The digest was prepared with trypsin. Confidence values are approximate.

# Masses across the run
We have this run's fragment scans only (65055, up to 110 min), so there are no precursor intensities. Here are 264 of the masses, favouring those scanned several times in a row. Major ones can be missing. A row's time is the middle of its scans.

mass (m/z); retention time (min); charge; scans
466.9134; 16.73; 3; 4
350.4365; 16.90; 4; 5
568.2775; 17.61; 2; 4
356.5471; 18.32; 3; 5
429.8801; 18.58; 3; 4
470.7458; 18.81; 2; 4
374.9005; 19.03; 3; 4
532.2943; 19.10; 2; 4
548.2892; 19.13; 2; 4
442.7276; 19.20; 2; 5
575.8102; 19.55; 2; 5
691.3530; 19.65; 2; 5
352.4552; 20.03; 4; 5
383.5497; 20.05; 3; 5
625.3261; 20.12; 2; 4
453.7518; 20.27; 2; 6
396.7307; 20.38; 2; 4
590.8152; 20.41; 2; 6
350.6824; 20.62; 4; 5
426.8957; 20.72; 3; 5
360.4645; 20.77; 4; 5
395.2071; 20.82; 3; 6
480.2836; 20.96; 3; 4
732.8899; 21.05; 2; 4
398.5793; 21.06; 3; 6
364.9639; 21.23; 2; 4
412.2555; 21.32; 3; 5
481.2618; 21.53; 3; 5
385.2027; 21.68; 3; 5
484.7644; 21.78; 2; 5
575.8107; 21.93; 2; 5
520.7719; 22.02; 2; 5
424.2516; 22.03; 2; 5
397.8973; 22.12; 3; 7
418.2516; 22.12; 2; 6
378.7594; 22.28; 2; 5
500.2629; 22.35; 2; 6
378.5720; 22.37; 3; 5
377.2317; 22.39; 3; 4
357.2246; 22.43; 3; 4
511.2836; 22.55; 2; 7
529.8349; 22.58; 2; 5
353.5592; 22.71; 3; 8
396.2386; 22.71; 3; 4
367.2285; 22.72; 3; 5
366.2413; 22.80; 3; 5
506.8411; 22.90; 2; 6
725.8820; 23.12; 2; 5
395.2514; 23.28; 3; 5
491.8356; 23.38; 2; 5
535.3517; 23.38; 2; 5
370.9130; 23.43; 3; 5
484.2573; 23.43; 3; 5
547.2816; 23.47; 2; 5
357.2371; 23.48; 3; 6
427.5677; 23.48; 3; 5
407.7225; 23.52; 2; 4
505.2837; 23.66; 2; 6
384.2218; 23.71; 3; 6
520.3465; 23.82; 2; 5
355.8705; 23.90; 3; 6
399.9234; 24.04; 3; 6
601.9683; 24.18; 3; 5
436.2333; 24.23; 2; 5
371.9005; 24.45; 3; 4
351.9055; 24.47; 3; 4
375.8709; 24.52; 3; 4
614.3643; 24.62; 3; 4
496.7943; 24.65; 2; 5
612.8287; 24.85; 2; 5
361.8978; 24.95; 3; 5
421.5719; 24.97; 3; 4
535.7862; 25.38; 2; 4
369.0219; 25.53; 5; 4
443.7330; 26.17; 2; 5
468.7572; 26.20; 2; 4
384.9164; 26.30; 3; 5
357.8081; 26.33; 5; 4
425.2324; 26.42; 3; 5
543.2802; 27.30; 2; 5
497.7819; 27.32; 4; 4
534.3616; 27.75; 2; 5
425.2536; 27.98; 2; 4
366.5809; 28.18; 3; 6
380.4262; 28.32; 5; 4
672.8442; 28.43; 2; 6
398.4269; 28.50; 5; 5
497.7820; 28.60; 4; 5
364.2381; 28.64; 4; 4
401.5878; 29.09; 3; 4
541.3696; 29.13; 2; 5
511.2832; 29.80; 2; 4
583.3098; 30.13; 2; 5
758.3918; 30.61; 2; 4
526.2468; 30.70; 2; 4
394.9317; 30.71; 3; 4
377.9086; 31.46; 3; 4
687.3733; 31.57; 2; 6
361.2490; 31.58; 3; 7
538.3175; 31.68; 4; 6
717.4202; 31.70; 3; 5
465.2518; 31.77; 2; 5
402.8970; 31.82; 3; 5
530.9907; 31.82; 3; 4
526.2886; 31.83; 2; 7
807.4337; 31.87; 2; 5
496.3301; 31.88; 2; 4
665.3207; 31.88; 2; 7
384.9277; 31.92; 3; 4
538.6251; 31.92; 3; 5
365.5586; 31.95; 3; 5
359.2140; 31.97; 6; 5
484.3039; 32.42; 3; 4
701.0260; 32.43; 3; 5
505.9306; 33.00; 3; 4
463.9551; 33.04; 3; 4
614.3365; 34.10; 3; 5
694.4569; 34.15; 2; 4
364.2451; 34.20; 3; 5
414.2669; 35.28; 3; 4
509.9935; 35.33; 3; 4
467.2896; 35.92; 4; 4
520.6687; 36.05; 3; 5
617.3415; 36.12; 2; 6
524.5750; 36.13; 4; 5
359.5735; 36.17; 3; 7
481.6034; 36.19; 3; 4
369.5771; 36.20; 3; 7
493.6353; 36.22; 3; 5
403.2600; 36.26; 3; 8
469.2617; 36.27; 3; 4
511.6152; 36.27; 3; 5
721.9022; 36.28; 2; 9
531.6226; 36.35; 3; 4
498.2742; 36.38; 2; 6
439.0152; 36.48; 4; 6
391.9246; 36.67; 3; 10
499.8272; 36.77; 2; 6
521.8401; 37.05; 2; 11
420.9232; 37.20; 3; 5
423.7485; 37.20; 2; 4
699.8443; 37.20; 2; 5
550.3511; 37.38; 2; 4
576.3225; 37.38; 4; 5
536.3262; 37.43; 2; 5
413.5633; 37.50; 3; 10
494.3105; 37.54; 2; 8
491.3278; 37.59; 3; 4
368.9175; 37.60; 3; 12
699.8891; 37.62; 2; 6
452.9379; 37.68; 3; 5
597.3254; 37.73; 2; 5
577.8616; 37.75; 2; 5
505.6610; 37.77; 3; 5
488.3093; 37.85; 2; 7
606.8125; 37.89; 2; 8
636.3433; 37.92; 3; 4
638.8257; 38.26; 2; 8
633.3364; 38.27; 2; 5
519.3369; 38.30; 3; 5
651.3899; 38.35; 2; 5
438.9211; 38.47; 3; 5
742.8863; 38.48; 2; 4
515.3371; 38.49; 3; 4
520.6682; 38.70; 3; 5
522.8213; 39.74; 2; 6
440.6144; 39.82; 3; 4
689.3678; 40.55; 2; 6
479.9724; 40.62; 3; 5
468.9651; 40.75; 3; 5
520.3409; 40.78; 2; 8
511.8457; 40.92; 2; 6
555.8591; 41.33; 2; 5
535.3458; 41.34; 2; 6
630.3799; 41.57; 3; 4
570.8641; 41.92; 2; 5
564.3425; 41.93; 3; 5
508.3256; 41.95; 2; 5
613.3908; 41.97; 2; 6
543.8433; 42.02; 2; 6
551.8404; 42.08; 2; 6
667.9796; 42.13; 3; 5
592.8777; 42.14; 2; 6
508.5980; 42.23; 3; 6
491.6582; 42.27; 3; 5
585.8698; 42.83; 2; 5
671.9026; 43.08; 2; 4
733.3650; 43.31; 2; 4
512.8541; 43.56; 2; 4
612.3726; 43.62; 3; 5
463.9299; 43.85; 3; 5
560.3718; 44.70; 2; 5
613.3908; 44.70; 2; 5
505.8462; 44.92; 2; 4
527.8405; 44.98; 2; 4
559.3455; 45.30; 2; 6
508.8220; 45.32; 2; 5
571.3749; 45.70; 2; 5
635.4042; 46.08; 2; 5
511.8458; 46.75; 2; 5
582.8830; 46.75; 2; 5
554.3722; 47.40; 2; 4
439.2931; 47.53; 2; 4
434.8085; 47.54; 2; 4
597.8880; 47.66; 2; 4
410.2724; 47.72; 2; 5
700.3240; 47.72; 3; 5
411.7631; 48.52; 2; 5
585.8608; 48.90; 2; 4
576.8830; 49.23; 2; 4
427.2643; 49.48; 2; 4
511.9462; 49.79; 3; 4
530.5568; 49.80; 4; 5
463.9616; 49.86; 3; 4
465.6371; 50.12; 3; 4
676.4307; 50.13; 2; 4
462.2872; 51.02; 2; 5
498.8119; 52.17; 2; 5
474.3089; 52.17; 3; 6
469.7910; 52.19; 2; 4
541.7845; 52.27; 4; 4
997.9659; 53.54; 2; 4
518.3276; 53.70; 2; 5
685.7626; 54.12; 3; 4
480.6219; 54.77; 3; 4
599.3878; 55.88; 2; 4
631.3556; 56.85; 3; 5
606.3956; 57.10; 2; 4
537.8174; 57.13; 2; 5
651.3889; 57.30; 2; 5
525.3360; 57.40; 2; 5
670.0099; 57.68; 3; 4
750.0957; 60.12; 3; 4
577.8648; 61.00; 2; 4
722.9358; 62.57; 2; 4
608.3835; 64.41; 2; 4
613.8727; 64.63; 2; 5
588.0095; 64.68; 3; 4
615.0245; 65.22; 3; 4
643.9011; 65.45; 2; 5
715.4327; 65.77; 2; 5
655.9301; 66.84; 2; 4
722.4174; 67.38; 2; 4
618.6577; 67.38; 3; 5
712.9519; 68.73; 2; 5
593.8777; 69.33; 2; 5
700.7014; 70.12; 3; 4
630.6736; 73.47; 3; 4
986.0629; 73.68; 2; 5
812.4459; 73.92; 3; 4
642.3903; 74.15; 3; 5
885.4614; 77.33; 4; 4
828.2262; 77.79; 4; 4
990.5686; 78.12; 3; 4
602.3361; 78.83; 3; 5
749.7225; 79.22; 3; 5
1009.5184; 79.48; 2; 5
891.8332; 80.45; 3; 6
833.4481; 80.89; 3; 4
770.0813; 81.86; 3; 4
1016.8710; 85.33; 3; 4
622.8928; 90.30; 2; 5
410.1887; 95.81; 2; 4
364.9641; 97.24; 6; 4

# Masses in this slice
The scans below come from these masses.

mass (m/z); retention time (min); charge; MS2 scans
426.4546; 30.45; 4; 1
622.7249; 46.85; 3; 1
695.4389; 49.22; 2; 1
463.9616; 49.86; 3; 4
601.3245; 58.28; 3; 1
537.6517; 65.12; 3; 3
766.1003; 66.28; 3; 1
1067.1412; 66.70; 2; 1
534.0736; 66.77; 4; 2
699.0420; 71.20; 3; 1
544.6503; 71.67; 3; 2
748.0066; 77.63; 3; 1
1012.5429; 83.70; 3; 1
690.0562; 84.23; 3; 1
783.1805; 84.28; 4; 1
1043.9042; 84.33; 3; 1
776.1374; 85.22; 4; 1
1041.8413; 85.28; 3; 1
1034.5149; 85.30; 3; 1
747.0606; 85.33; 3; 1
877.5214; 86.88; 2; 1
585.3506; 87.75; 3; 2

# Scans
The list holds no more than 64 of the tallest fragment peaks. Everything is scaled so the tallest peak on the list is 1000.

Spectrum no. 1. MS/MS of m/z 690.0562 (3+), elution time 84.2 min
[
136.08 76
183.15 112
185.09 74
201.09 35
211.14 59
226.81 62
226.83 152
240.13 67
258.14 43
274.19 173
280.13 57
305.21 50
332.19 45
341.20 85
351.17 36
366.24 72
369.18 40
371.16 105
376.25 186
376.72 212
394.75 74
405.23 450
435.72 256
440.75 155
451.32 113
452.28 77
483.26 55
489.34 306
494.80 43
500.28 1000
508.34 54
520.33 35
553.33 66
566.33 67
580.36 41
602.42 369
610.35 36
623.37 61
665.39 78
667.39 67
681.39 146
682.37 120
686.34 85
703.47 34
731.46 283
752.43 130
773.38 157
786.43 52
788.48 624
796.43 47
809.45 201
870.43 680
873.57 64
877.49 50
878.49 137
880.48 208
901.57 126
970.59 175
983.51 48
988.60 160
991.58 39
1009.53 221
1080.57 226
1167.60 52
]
Match: (+304.21)-ALLEGLSPLPSADPEVR
Confidence: confident
Peak identities:
274.19 y2
500.28 y4
686.34 y6
773.38 y7
870.43 y8
435.72 y8++
983.51 y9
1080.57 y10
1167.60 y11
376.25 b1
489.34 b2
602.42 b3
731.46 b4
788.48 b5
901.57 b6
988.60 b7
483.26 y4-NH3
970.59 b7-H2O
703.47 a4
873.57 a6
183.15 internal PL-CO
185.09 internal SP
211.14 internal PL
240.13 internal GLS-H2O
258.14 internal GLS
371.16 internal PSAD
305.21 whole tag

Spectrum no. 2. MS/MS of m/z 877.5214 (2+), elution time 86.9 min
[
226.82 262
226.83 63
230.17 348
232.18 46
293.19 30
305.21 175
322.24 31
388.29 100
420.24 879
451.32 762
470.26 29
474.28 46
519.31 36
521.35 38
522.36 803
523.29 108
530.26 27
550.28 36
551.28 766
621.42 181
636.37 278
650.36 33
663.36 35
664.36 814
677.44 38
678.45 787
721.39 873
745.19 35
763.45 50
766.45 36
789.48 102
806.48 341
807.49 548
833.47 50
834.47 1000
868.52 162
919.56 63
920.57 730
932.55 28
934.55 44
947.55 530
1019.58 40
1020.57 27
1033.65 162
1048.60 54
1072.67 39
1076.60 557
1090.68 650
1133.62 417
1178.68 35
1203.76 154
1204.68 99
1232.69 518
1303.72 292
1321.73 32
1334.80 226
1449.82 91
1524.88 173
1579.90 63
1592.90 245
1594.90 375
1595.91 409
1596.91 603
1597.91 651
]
Match: (+304.21)-DMIGILEGVAK(+304.21)
Confidence: confident
Peak identities:
451.32 y1
522.36 y2
621.42 y3
678.45 y4
807.49 y5
920.57 y6
1033.65 y7
1090.68 y8
1203.76 y9
1334.80 y10
420.24 b1
551.28 b2
664.36 b3
721.39 b4
834.47 b5
947.55 b6
1076.60 b7
1133.62 b8
1232.69 b9
1303.72 b10
789.48 y5-H2O
1072.67 y8-H2O
523.29 a2
636.37 a3
806.48 a5
919.56 a6
1048.60 a7
868.52 prec-H2O++
305.21 whole tag

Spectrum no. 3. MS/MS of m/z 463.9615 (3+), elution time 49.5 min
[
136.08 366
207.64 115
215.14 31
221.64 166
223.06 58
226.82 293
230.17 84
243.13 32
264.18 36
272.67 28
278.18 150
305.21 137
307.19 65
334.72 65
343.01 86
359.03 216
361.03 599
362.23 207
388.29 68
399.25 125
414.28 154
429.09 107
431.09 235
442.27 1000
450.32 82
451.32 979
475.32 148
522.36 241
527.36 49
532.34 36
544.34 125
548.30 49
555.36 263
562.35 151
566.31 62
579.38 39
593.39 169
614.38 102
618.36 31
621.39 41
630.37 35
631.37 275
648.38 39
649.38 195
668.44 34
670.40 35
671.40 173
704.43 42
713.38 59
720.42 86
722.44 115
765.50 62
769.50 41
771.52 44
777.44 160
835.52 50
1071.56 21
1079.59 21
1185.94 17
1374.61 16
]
Match: (+304.21)-HILEAAK(+304.21)
Confidence: confident
Peak identities:
451.32 y1
522.36 y2
593.39 y3
722.44 y4
835.52 y5
442.27 b1
221.64 b1++
555.36 b2
278.18 b2++
668.44 b3
334.72 b3++
399.25 b4++
704.43 y4-H2O
414.28 a1
527.36 a2
215.14 internal LE-CO
243.13 internal LE
305.21 whole tag
Probable co-eluting peptide: (+304.21)-GLSSAGYK(+304.21), 3+, precursor 464.28. Ions: b2 475.32, b3 562.35, y2 614.38, b4 649.38, y3 671.40, b5 720.42, b6 777.44

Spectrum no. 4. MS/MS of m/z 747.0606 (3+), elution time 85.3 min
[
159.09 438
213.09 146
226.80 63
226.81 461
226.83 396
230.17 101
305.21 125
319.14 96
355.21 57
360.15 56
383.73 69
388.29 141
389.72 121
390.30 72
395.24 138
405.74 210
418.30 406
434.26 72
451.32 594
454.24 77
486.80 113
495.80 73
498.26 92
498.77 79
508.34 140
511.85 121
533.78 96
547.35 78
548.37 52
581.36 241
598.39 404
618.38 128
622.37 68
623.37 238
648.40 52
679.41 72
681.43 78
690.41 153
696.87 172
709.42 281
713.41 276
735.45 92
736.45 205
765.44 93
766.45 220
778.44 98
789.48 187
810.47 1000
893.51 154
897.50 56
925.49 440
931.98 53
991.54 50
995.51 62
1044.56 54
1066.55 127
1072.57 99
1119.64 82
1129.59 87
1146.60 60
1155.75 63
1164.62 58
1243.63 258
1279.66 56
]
Match: (+304.21)-IYQSEFGNWPDFK(+304.21)
Confidence: confident
Peak identities:
451.32 y1
598.39 y2
713.41 y3
810.47 y4
405.74 y4++
498.77 y5++
418.30 b1
581.36 b2
709.42 b3
925.49 b5
1072.57 b6
1129.59 b7
1243.63 b8
778.44 b4-H2O
390.30 a1
681.43 a3
897.50 a5
1044.56 a6
213.09 internal PD
319.14 internal FGN
360.15 internal PDF
159.09 Imm-W
305.21 whole tag

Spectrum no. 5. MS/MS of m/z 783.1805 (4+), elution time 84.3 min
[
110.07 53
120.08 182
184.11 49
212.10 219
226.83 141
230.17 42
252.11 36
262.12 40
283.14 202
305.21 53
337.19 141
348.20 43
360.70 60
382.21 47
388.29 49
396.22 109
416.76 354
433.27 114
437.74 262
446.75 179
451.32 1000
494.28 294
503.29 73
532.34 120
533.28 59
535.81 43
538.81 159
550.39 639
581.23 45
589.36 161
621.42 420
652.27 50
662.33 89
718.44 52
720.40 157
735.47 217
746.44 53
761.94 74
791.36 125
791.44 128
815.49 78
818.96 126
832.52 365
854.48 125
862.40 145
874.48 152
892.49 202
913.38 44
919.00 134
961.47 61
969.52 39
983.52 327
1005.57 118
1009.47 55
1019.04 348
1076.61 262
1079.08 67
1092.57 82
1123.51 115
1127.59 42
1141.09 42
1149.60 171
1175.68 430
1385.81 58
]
Match: (+304.21)-QVGMATLAVPIHNAEEAFNPNAVK(+304.21)
Confidence: confident
Peak identities:
451.32 y1
550.39 y2
621.42 y3
735.47 y4
832.52 y5
416.76 y5++
433.27 b1
532.34 b2
589.36 b3
720.40 b4
791.44 b5
892.49 b6
1005.57 b7
1076.61 b8
1175.68 b9
1385.81 b11
761.94 b12++
818.96 b13++
854.48 b14++
919.00 b15++
983.52 b16++
1019.04 b17++
1092.57 b18++
1149.60 b19++
718.44 y4-NH3
815.49 y5-NH3
538.81 y7-NH3++
874.48 b6-H2O
1141.09 b19-NH3++
184.11 internal NP-CO
212.10 internal NP
252.11 internal HN
262.12 internal FN
283.14 internal PNA
348.20 internal PIH
382.21 internal PNAV
533.28 internal PIHNA
662.33 internal PIHNAE
110.07 Imm-H
120.08 Imm-F
305.21 whole tag

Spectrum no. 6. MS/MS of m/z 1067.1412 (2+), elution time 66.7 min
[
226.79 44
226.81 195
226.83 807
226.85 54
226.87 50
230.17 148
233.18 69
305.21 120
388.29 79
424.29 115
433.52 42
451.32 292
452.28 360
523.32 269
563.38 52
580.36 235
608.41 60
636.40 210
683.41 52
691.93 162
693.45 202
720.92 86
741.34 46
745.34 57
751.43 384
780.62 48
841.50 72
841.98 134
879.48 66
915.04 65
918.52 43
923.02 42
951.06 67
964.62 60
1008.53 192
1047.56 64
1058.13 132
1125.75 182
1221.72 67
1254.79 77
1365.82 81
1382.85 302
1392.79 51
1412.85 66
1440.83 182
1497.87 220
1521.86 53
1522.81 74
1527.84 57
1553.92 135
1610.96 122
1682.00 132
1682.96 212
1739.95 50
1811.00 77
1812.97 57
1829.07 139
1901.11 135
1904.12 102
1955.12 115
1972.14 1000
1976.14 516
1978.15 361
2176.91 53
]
Match: (+304.21)-FAIDQEK(+304.21)LEK(+304.21)
Confidence: confident
Peak identities:
451.32 y1
580.36 y2
693.45 y3
1125.75 y4
1254.79 y5
1382.85 y6
691.93 y6++
1497.87 y7
1610.96 y8
1682.00 y9
841.50 y9++
452.28 b1
523.32 b2
636.40 b3
751.43 b4
879.48 b5
1008.53 b6
1440.83 b7
720.92 b7++
1553.92 b8
1682.96 b9
841.98 b9++
1365.82 y6-NH3
683.41 y6-NH3++
424.29 a1
608.41 a3
1058.13 prec-H2O++
305.21 whole tag

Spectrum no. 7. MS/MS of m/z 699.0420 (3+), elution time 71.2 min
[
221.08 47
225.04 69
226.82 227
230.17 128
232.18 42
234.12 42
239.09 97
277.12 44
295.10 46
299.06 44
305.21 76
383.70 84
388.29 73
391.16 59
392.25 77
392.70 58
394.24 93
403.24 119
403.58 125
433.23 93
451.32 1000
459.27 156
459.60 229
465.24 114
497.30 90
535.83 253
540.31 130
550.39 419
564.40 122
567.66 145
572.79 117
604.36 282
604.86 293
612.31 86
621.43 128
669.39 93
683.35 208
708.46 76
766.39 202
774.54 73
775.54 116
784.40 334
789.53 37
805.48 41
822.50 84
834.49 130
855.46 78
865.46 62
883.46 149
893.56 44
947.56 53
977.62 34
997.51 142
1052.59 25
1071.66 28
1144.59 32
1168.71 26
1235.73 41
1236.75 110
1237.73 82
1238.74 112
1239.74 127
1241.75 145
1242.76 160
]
Match: (+304.21)-C(+57.02)FATVNFENSAVK(+304.21)
Confidence: confident
Peak identities:
451.32 y1
550.39 y2
621.43 y3
708.46 y4
822.50 y5
465.24 b1
612.31 b2
683.35 b3
784.40 b4
883.46 b5
997.51 b6
805.48 y5-NH3
403.24 y5-NH3++
766.39 b4-H2O
865.46 b5-H2O
391.16 internal NFE
305.21 whole tag

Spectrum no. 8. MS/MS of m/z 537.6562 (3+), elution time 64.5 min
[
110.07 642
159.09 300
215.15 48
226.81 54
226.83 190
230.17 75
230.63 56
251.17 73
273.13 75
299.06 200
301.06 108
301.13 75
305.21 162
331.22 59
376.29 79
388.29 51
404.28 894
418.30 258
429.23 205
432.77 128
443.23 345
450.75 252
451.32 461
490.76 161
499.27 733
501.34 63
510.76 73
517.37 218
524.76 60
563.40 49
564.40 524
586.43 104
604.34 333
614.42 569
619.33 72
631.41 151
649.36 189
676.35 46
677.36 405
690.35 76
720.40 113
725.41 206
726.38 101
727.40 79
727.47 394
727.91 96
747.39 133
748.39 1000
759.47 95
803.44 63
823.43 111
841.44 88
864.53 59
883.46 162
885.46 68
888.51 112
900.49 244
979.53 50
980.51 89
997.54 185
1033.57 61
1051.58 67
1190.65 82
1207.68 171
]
Match: (+304.21)-VPLPPLTEERR
Confidence: confident
Peak identities:
331.22 y2
230.63 y3++
690.35 y5
803.44 y6
900.49 y7
450.75 y7++
997.54 y8
499.27 y8++
1207.68 y10
604.34 y10++
404.28 b1
501.34 b2
614.42 b3
883.46 y7-NH3
979.53 y8-H2O
980.51 y8-NH3
490.76 y8-NH3++
1190.65 y10-NH3
376.29 a1
586.43 a3
305.21 whole tag
Probable co-eluting peptide: (+304.21)-EGWAHYLK(+304.21), 3+, precursor 537.98. Ions: y1 451.32, y2 564.40, b3 677.36, y3 727.47, b4 748.39, y4 864.53, b5 885.46

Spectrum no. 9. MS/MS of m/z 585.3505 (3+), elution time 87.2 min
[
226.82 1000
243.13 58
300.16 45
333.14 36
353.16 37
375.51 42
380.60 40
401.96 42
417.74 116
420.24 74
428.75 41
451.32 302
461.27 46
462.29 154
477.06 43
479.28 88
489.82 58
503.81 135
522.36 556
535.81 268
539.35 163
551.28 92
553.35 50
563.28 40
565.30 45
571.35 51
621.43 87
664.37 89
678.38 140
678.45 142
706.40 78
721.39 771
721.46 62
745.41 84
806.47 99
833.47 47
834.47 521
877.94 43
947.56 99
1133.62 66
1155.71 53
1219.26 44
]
The same neutral mass as scan 2, in a different charge state and at about the same time. Recurring here: that scan's b4, b5, b6, b8, y1, y2, y3 and y4.
Match: (+304.21)-DMIGILEGVAK(+304.21)
Confidence: confident
Peak identities:
451.32 y1
522.36 y2
621.43 y3
678.45 y4
420.24 b1
551.28 b2
664.37 b3
721.39 b4
834.47 b5
947.56 b6
1133.62 b8
806.47 a5
243.13 internal LE
300.16 internal LEG

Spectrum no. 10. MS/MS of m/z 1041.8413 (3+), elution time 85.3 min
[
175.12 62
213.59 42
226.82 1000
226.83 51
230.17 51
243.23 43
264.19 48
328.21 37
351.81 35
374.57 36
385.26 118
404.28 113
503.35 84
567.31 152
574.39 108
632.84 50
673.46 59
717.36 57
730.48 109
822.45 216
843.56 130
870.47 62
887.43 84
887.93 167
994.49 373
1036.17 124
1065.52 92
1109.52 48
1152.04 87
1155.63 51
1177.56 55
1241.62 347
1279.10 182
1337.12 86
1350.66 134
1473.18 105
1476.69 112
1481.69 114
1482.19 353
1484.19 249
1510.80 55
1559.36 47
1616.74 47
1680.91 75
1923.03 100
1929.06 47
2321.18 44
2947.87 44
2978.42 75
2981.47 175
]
Match: (+304.21)-FDGFVHSIGFAPGDQLDGDYVNAVTR and a sodium ion in place of a proton (+21.982 Da), position not fixed by the fragments
Confidence: possible
Peak identities:
175.12 y1
822.45 y7
994.49 y9
1109.52 y10
1350.66 y12
1279.10 y24++
567.31 b2
870.47 b5
632.84 b9++
887.43 b14++
1065.52 b17++
1036.17 prec-NH3+++
887.93 b14++ isotope

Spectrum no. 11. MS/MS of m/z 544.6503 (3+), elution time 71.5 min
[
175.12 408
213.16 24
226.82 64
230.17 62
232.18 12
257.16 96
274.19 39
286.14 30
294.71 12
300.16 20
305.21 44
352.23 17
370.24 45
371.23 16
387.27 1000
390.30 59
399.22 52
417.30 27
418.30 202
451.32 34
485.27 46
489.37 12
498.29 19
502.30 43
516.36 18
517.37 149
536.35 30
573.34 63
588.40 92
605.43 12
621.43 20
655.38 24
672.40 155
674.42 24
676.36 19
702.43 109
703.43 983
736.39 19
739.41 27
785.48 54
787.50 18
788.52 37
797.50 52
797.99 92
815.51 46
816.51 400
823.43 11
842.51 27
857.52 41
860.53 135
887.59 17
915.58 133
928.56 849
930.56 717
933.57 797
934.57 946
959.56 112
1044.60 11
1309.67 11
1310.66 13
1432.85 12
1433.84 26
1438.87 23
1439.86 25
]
Match: no peptide assigned
Part of the spectrum fits: (+304.21)-LVADLVR, 2+, precursor 545.35. Ions: y1 175.12, y2 274.19, y3 387.27, y4 502.30, b2 517.37, y5 573.34, b3 588.40, y6 672.40, b4 703.43, b5 816.51, b6 915.58

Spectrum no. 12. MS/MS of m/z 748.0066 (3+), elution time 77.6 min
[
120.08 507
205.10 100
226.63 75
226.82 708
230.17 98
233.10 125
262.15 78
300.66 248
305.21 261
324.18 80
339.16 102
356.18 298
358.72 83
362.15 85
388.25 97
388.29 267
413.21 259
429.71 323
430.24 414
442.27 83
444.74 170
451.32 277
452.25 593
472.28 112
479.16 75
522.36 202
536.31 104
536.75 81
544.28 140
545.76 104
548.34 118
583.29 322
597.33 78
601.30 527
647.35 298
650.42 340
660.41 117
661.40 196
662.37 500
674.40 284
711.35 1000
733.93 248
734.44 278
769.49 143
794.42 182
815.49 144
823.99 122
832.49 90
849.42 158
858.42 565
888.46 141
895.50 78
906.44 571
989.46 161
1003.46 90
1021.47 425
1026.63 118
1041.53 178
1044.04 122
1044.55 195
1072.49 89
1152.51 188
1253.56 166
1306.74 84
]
Match: (+304.21)-M(+15.99)MQFMTMDGTFGNPASR
Confidence: confident
Peak identities:
262.15 y2
430.24 y4
544.28 y5
601.30 y6
849.42 y8
906.44 y9
1021.47 y10
1152.51 y11
1253.56 y12
452.25 b1
583.29 b2
711.35 b3
858.42 b4
989.46 b5
413.21 y4-NH3
1003.46 y10-H2O
647.35 b3-CH4SO
794.42 b4-CH4SO
1072.49 b6-H2O
205.10 internal MT-CO
233.10 internal MT
479.16 internal MTMD
120.08 Imm-F
305.21 whole tag

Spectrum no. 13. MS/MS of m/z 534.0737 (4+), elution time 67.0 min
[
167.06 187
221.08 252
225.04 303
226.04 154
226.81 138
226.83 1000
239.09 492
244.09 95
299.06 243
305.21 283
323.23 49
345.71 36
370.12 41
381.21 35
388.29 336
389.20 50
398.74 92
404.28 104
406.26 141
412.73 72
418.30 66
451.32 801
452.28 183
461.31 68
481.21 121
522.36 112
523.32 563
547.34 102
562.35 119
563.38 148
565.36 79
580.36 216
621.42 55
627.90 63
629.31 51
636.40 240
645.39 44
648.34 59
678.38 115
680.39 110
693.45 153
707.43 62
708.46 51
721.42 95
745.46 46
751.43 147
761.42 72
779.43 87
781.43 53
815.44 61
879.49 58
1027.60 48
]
The same neutral mass as scan 6, in a different charge state and at about the same time. The peaks in common include that scan's b1, b2, b3, b4, b5, y1, y2 and y3.
Match: (+304.21)-FAIDQEK(+304.21)LEK(+304.21)
Confidence: confident
Peak identities:
451.32 y1
580.36 y2
693.45 y3
563.38 y4++
627.90 y5++
452.28 b1
523.32 b2
636.40 b3
751.43 b4
879.49 b5
562.35 y2-H2O
305.21 whole tag

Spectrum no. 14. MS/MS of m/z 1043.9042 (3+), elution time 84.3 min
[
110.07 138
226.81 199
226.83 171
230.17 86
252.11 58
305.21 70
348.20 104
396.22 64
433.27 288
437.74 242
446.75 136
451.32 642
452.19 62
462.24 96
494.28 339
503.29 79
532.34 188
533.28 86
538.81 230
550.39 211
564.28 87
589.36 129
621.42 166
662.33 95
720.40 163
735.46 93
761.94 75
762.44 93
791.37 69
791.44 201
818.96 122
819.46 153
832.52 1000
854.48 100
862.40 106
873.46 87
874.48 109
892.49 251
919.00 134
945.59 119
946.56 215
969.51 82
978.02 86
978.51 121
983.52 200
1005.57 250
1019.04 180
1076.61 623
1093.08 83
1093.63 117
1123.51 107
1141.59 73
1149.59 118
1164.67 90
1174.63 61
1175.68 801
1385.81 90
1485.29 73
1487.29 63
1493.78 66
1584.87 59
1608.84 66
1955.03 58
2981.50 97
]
Same neutral mass as scan 5, at another charge and at about the same time. Recurring here: scan 5's b16++, b17++, b19++, y1, y2, y3, y4 and y5.
Match: (+304.21)-QVGMATLAVPIHNAEEAFNPNAVK(+304.21)
Confidence: confident
Peak identities:
451.32 y1
550.39 y2
621.42 y3
735.46 y4
832.52 y5
946.56 y6
1093.63 y7
1164.67 y8
1493.78 y11
1955.03 y15
978.02 y15++
433.27 b1
532.34 b2
589.36 b3
720.40 b4
791.44 b5
892.49 b6
1005.57 b7
1076.61 b8
1175.68 b9
1385.81 b11
761.94 b12++
818.96 b13++
854.48 b14++
919.00 b15++
983.52 b16++
1019.04 b17++
1149.59 b19++
538.81 y7-NH3++
874.48 b6-H2O
252.11 internal HN
348.20 internal PIH
452.19 internal HNAE
462.24 internal PIHN
533.28 internal PIHNA
662.33 internal PIHNAE
110.07 Imm-H
305.21 whole tag
762.44 b12++ isotope
819.46 b13++ isotope
978.51 y15++ isotope

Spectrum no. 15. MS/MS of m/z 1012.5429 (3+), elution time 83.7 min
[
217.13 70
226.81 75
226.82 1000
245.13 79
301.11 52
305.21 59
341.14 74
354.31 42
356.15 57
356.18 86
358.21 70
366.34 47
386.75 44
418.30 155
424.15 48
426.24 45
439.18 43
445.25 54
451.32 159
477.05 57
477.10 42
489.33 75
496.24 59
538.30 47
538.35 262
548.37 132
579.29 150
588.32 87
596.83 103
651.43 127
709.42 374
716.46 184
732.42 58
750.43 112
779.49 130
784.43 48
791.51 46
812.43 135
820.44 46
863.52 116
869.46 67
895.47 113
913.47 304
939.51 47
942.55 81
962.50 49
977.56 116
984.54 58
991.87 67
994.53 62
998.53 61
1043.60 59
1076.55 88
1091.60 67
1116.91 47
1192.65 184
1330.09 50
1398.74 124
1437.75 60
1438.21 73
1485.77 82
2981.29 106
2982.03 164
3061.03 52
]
Match: (+304.21)-LASSSLNNTPFLSPEETYQLSK(+304.21) isolated at M+1
Confidence: confident
Peak identities:
451.32 y1
538.35 y2
651.43 y3
779.49 y4
942.55 y5
1043.60 y6
1398.74 y9
1485.77 y10
418.30 b1
489.33 b2
750.43 b5
863.52 b6
977.56 b7
1091.60 b8
1192.65 b9
913.47 y13-NH3++
732.42 b5-H2O
548.37 a3
356.15 internal PEE
358.21 internal PFL
445.25 internal PFLS
305.21 whole tag

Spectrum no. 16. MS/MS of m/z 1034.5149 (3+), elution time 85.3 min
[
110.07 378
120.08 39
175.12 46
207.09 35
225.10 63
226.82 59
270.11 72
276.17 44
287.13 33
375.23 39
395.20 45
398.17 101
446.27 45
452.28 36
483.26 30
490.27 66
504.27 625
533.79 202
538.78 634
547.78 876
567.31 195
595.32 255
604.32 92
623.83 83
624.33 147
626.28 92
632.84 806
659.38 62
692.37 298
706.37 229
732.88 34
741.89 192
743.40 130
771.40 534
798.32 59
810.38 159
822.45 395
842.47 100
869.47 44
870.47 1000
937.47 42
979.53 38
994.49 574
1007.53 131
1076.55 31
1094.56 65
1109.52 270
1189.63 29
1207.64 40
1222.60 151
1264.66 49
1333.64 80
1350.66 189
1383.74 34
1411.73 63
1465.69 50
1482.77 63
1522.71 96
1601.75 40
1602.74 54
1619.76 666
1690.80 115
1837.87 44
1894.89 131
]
Match: (+304.21)-FDGFVHSIGFAPGDQLDGDYVNAVTR
Confidence: confident
Peak identities:
175.12 y1
276.17 y2
375.23 y3
446.27 y4
659.38 y6
822.45 y7
937.47 y8
994.49 y9
1109.52 y10
1222.60 y11
1350.66 y12
1465.69 y13
1522.71 y14
1619.76 y15
810.38 y15++
1690.80 y16
1837.87 y17
1894.89 y18
452.28 b1
567.31 b2
624.33 b3
771.40 b4
870.47 b5
1007.53 b6
504.27 b6++
1094.56 b7
547.78 b7++
1207.64 b8
604.32 b8++
1264.66 b9
632.84 b9++
1411.73 b10
706.37 b10++
1482.77 b11
741.89 b11++
1333.64 y12-NH3
1601.75 y15-H2O
1602.74 y15-NH3
1076.55 b7-H2O
538.78 b7-H2O++
1189.63 b8-H2O
595.32 b8-H2O++
623.83 b9-H2O++
732.88 b11-H2O++
743.40 a4
842.47 a5
979.53 a6
1383.74 a10
207.09 internal HS-H2O
225.10 internal HS
270.11 internal PGD
395.20 internal HSIG
398.17 internal PGDQ
626.28 internal PGDQLD
110.07 Imm-H
120.08 Imm-F

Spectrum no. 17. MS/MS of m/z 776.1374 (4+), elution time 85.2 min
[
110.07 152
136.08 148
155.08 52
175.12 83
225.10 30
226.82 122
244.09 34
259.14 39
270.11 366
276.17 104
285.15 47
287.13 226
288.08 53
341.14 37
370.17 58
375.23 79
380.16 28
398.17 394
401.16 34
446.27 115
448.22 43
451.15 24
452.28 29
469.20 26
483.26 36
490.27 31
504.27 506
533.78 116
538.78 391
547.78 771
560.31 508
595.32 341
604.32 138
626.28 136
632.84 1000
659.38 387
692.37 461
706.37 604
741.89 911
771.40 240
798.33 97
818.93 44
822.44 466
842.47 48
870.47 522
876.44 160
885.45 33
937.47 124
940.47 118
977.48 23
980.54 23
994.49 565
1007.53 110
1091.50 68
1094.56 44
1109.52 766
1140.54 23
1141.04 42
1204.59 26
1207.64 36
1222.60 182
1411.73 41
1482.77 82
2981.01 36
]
The same neutral mass as scan 16, at another charge and at about the same time. Recurring here: scan 16's y3, y4, y6, y7, y8, y9, y10 and y11.
Match: (+304.21)-FDGFVHSIGFAPGDQLDGDYVNAVTR
Confidence: confident
Peak identities:
175.12 y1
276.17 y2
375.23 y3
446.27 y4
560.31 y5
659.38 y6
822.44 y7
937.47 y8
994.49 y9
1109.52 y10
1222.60 y11
452.28 b1
771.40 b4
870.47 b5
1007.53 b6
504.27 b6++
1094.56 b7
547.78 b7++
1207.64 b8
604.32 b8++
632.84 b9++
1411.73 b10
706.37 b10++
1482.77 b11
741.89 b11++
818.93 b13++
876.44 b14++
940.47 b15++
1140.54 b19++
259.14 y2-NH3
1091.50 y10-H2O
1204.59 y11-H2O
538.78 b7-H2O++
595.32 b8-H2O++
842.47 a5
155.08 internal PG
225.10 internal HS
244.09 internal DQ
270.11 internal PGD
285.15 internal VNA
288.08 internal DGD
341.14 internal APGD
398.17 internal PGDQ
401.16 internal LDGD
448.22 internal YVNA
451.15 internal DGDY
626.28 internal PGDQLD
110.07 Imm-H
136.08 Imm-Y
1141.04 b19++ isotope

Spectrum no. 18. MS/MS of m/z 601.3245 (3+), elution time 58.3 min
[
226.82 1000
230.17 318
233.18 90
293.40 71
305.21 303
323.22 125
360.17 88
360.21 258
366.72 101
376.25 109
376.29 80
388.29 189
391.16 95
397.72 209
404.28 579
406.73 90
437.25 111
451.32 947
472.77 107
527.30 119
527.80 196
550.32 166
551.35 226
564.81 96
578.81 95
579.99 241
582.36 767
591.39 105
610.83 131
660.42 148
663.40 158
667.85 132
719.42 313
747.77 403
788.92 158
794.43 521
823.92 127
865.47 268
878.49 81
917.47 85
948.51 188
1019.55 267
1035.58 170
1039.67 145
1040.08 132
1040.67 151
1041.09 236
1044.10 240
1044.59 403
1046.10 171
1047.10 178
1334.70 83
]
Match: (+304.21)-VFQDAM(+15.99)AHMK(+304.21)
Confidence: confident
Peak identities:
451.32 y1
582.36 y2
719.42 y3
360.21 y3++
404.28 b1
551.35 b2
794.43 b4
865.47 b5
948.51 b6-CH4SO
1019.55 b7-CH4SO
376.29 a1
579.99 prec-CH4SO+++
391.16 internal FQD
305.21 whole tag

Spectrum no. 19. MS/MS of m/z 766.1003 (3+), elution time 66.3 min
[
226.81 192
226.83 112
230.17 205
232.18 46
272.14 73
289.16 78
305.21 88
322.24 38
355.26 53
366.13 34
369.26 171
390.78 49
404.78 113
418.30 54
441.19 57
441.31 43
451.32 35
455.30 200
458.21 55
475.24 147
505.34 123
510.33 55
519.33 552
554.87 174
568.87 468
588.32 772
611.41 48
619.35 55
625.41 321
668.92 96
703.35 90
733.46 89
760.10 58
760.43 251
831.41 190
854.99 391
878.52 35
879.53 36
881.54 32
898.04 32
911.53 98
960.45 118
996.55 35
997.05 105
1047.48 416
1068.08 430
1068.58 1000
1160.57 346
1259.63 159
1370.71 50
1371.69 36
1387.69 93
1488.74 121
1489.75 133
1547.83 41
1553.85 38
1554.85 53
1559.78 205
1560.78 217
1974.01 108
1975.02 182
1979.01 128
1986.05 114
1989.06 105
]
Match: (+304.21)-K(+304.21)ATQVLSEQDIWNR
Confidence: confident
Peak identities:
289.16 y2
475.24 y3
588.32 y4
703.35 y5
831.41 y6
960.45 y7
1047.48 y8
1160.57 y9
1259.63 y10
1387.69 y11
1488.74 y12
1559.78 y13
369.26 b1++
404.78 b2++
455.30 b3++
519.33 b4++
568.87 b5++
625.41 b6++
668.92 b7++
854.99 b10++
911.53 b11++
272.14 y2-NH3
458.21 y3-NH3
510.33 b4-H2O++
760.10 prec-H2O+++
760.43 prec-NH3+++
305.21 whole tag
1489.75 y12 isotope
1560.78 y13 isotope

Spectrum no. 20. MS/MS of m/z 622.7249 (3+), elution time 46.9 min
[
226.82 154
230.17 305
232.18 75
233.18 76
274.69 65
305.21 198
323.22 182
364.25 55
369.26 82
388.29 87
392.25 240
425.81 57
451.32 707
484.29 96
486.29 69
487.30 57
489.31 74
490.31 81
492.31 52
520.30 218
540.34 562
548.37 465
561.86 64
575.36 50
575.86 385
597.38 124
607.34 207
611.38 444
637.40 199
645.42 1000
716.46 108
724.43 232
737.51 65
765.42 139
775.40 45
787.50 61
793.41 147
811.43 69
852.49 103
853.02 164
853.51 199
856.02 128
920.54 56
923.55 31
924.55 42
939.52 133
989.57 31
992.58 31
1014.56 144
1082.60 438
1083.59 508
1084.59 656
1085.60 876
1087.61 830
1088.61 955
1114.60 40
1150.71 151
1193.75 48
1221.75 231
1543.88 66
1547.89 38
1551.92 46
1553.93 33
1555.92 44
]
Match: (+304.21)-K(+304.21)INDAAPPK(+304.21)
Confidence: confident
Peak identities:
451.32 y1
548.37 y2
274.69 y2++
645.42 y3
323.22 y3++
716.46 y4
787.50 y5
737.51 b1
369.26 b1++
425.81 b2++
540.34 b4++
1150.71 b5
575.86 b5++
1221.75 b6
611.38 b6++
1193.75 a6
305.21 whole tag

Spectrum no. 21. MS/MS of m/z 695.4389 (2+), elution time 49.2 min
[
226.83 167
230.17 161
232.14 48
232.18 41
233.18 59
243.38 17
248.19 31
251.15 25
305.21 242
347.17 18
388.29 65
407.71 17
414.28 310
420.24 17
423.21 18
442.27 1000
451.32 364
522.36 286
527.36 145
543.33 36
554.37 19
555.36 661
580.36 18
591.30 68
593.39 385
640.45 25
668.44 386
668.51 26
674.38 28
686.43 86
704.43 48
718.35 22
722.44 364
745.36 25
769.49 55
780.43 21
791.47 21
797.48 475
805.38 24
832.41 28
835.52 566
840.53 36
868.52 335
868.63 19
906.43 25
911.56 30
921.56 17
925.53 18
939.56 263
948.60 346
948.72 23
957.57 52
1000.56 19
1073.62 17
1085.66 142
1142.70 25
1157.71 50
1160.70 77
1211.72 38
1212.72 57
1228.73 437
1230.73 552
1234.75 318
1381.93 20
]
The same neutral mass as scan 3, in a different charge state and at about the same time. The peaks in common include scan 3's b1, b2, b3, y1, y2, y3, y4 and y5.
Match: (+304.21)-HILEAAK(+304.21)
Confidence: confident
Peak identities:
451.32 y1
522.36 y2
593.39 y3
722.44 y4
835.52 y5
948.60 y6
442.27 b1
555.36 b2
668.44 b3
797.48 b4
868.52 b5
939.56 b6
704.43 y4-H2O
414.28 a1
527.36 a2
640.45 a3
769.49 a4
840.53 a5
911.56 a6
686.43 prec-H2O++
305.21 whole tag

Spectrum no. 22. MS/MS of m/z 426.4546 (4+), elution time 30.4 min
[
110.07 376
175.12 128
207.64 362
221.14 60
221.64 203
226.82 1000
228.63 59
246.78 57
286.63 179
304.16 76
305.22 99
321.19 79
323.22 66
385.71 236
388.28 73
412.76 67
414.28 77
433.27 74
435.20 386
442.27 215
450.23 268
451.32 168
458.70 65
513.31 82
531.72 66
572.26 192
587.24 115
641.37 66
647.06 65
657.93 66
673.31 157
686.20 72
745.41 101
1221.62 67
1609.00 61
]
Match: (+304.21)-HAQEEMTHMQ(+0.98)R
Confidence: confident
Peak identities:
175.12 y1
304.16 y2
435.20 y3
572.26 y4
286.63 y4++
673.31 y5
531.72 y8++
442.27 b1
221.64 b1++
513.31 b2
641.37 b3
321.19 b3++
385.71 b4++
450.23 b5++
587.24 y9-NH3++
414.28 a1
110.07 Imm-H
305.22 whole tag

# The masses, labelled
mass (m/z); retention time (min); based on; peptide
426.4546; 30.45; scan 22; (+304.21)-HAQEEMTHMQ(+0.98)R
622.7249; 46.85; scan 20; (+304.21)-K(+304.21)INDAAPPK(+304.21)
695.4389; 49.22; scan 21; (+304.21)-HILEAAK(+304.21)
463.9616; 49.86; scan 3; (+304.21)-HILEAAK(+304.21)
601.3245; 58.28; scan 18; (+304.21)-VFQDAM(+15.99)AHMK(+304.21)
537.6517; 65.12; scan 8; (+304.21)-VPLPPLTEERR
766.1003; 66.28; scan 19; (+304.21)-K(+304.21)ATQVLSEQDIWNR
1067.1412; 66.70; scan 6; (+304.21)-FAIDQEK(+304.21)LEK(+304.21)
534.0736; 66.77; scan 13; (+304.21)-FAIDQEK(+304.21)LEK(+304.21)
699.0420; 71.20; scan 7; (+304.21)-C(+57.02)FATVNFENSAVK(+304.21)
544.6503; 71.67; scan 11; unassigned
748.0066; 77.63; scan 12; (+304.21)-M(+15.99)MQFMTMDGTFGNPASR
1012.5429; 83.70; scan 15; (+304.21)-LASSSLNNTPFLSPEETYQLSK(+304.21) isolated at M+1
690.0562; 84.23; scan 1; (+304.21)-ALLEGLSPLPSADPEVR
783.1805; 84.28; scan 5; (+304.21)-QVGMATLAVPIHNAEEAFNPNAVK(+304.21)
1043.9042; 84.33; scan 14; (+304.21)-QVGMATLAVPIHNAEEAFNPNAVK(+304.21)
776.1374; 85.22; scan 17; (+304.21)-FDGFVHSIGFAPGDQLDGDYVNAVTR
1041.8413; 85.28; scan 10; (+304.21)-FDGFVHSIGFAPGDQLDGDYVNAVTR, carrying a sodium ion in place of a proton (+21.982 Da) at an undetermined site (only a guess)
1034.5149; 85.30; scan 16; (+304.21)-FDGFVHSIGFAPGDQLDGDYVNAVTR
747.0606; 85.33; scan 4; (+304.21)-IYQSEFGNWPDFK(+304.21)
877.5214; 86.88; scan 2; (+304.21)-DMIGILEGVAK(+304.21)
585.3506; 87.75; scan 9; (+304.21)-DMIGILEGVAK(+304.21)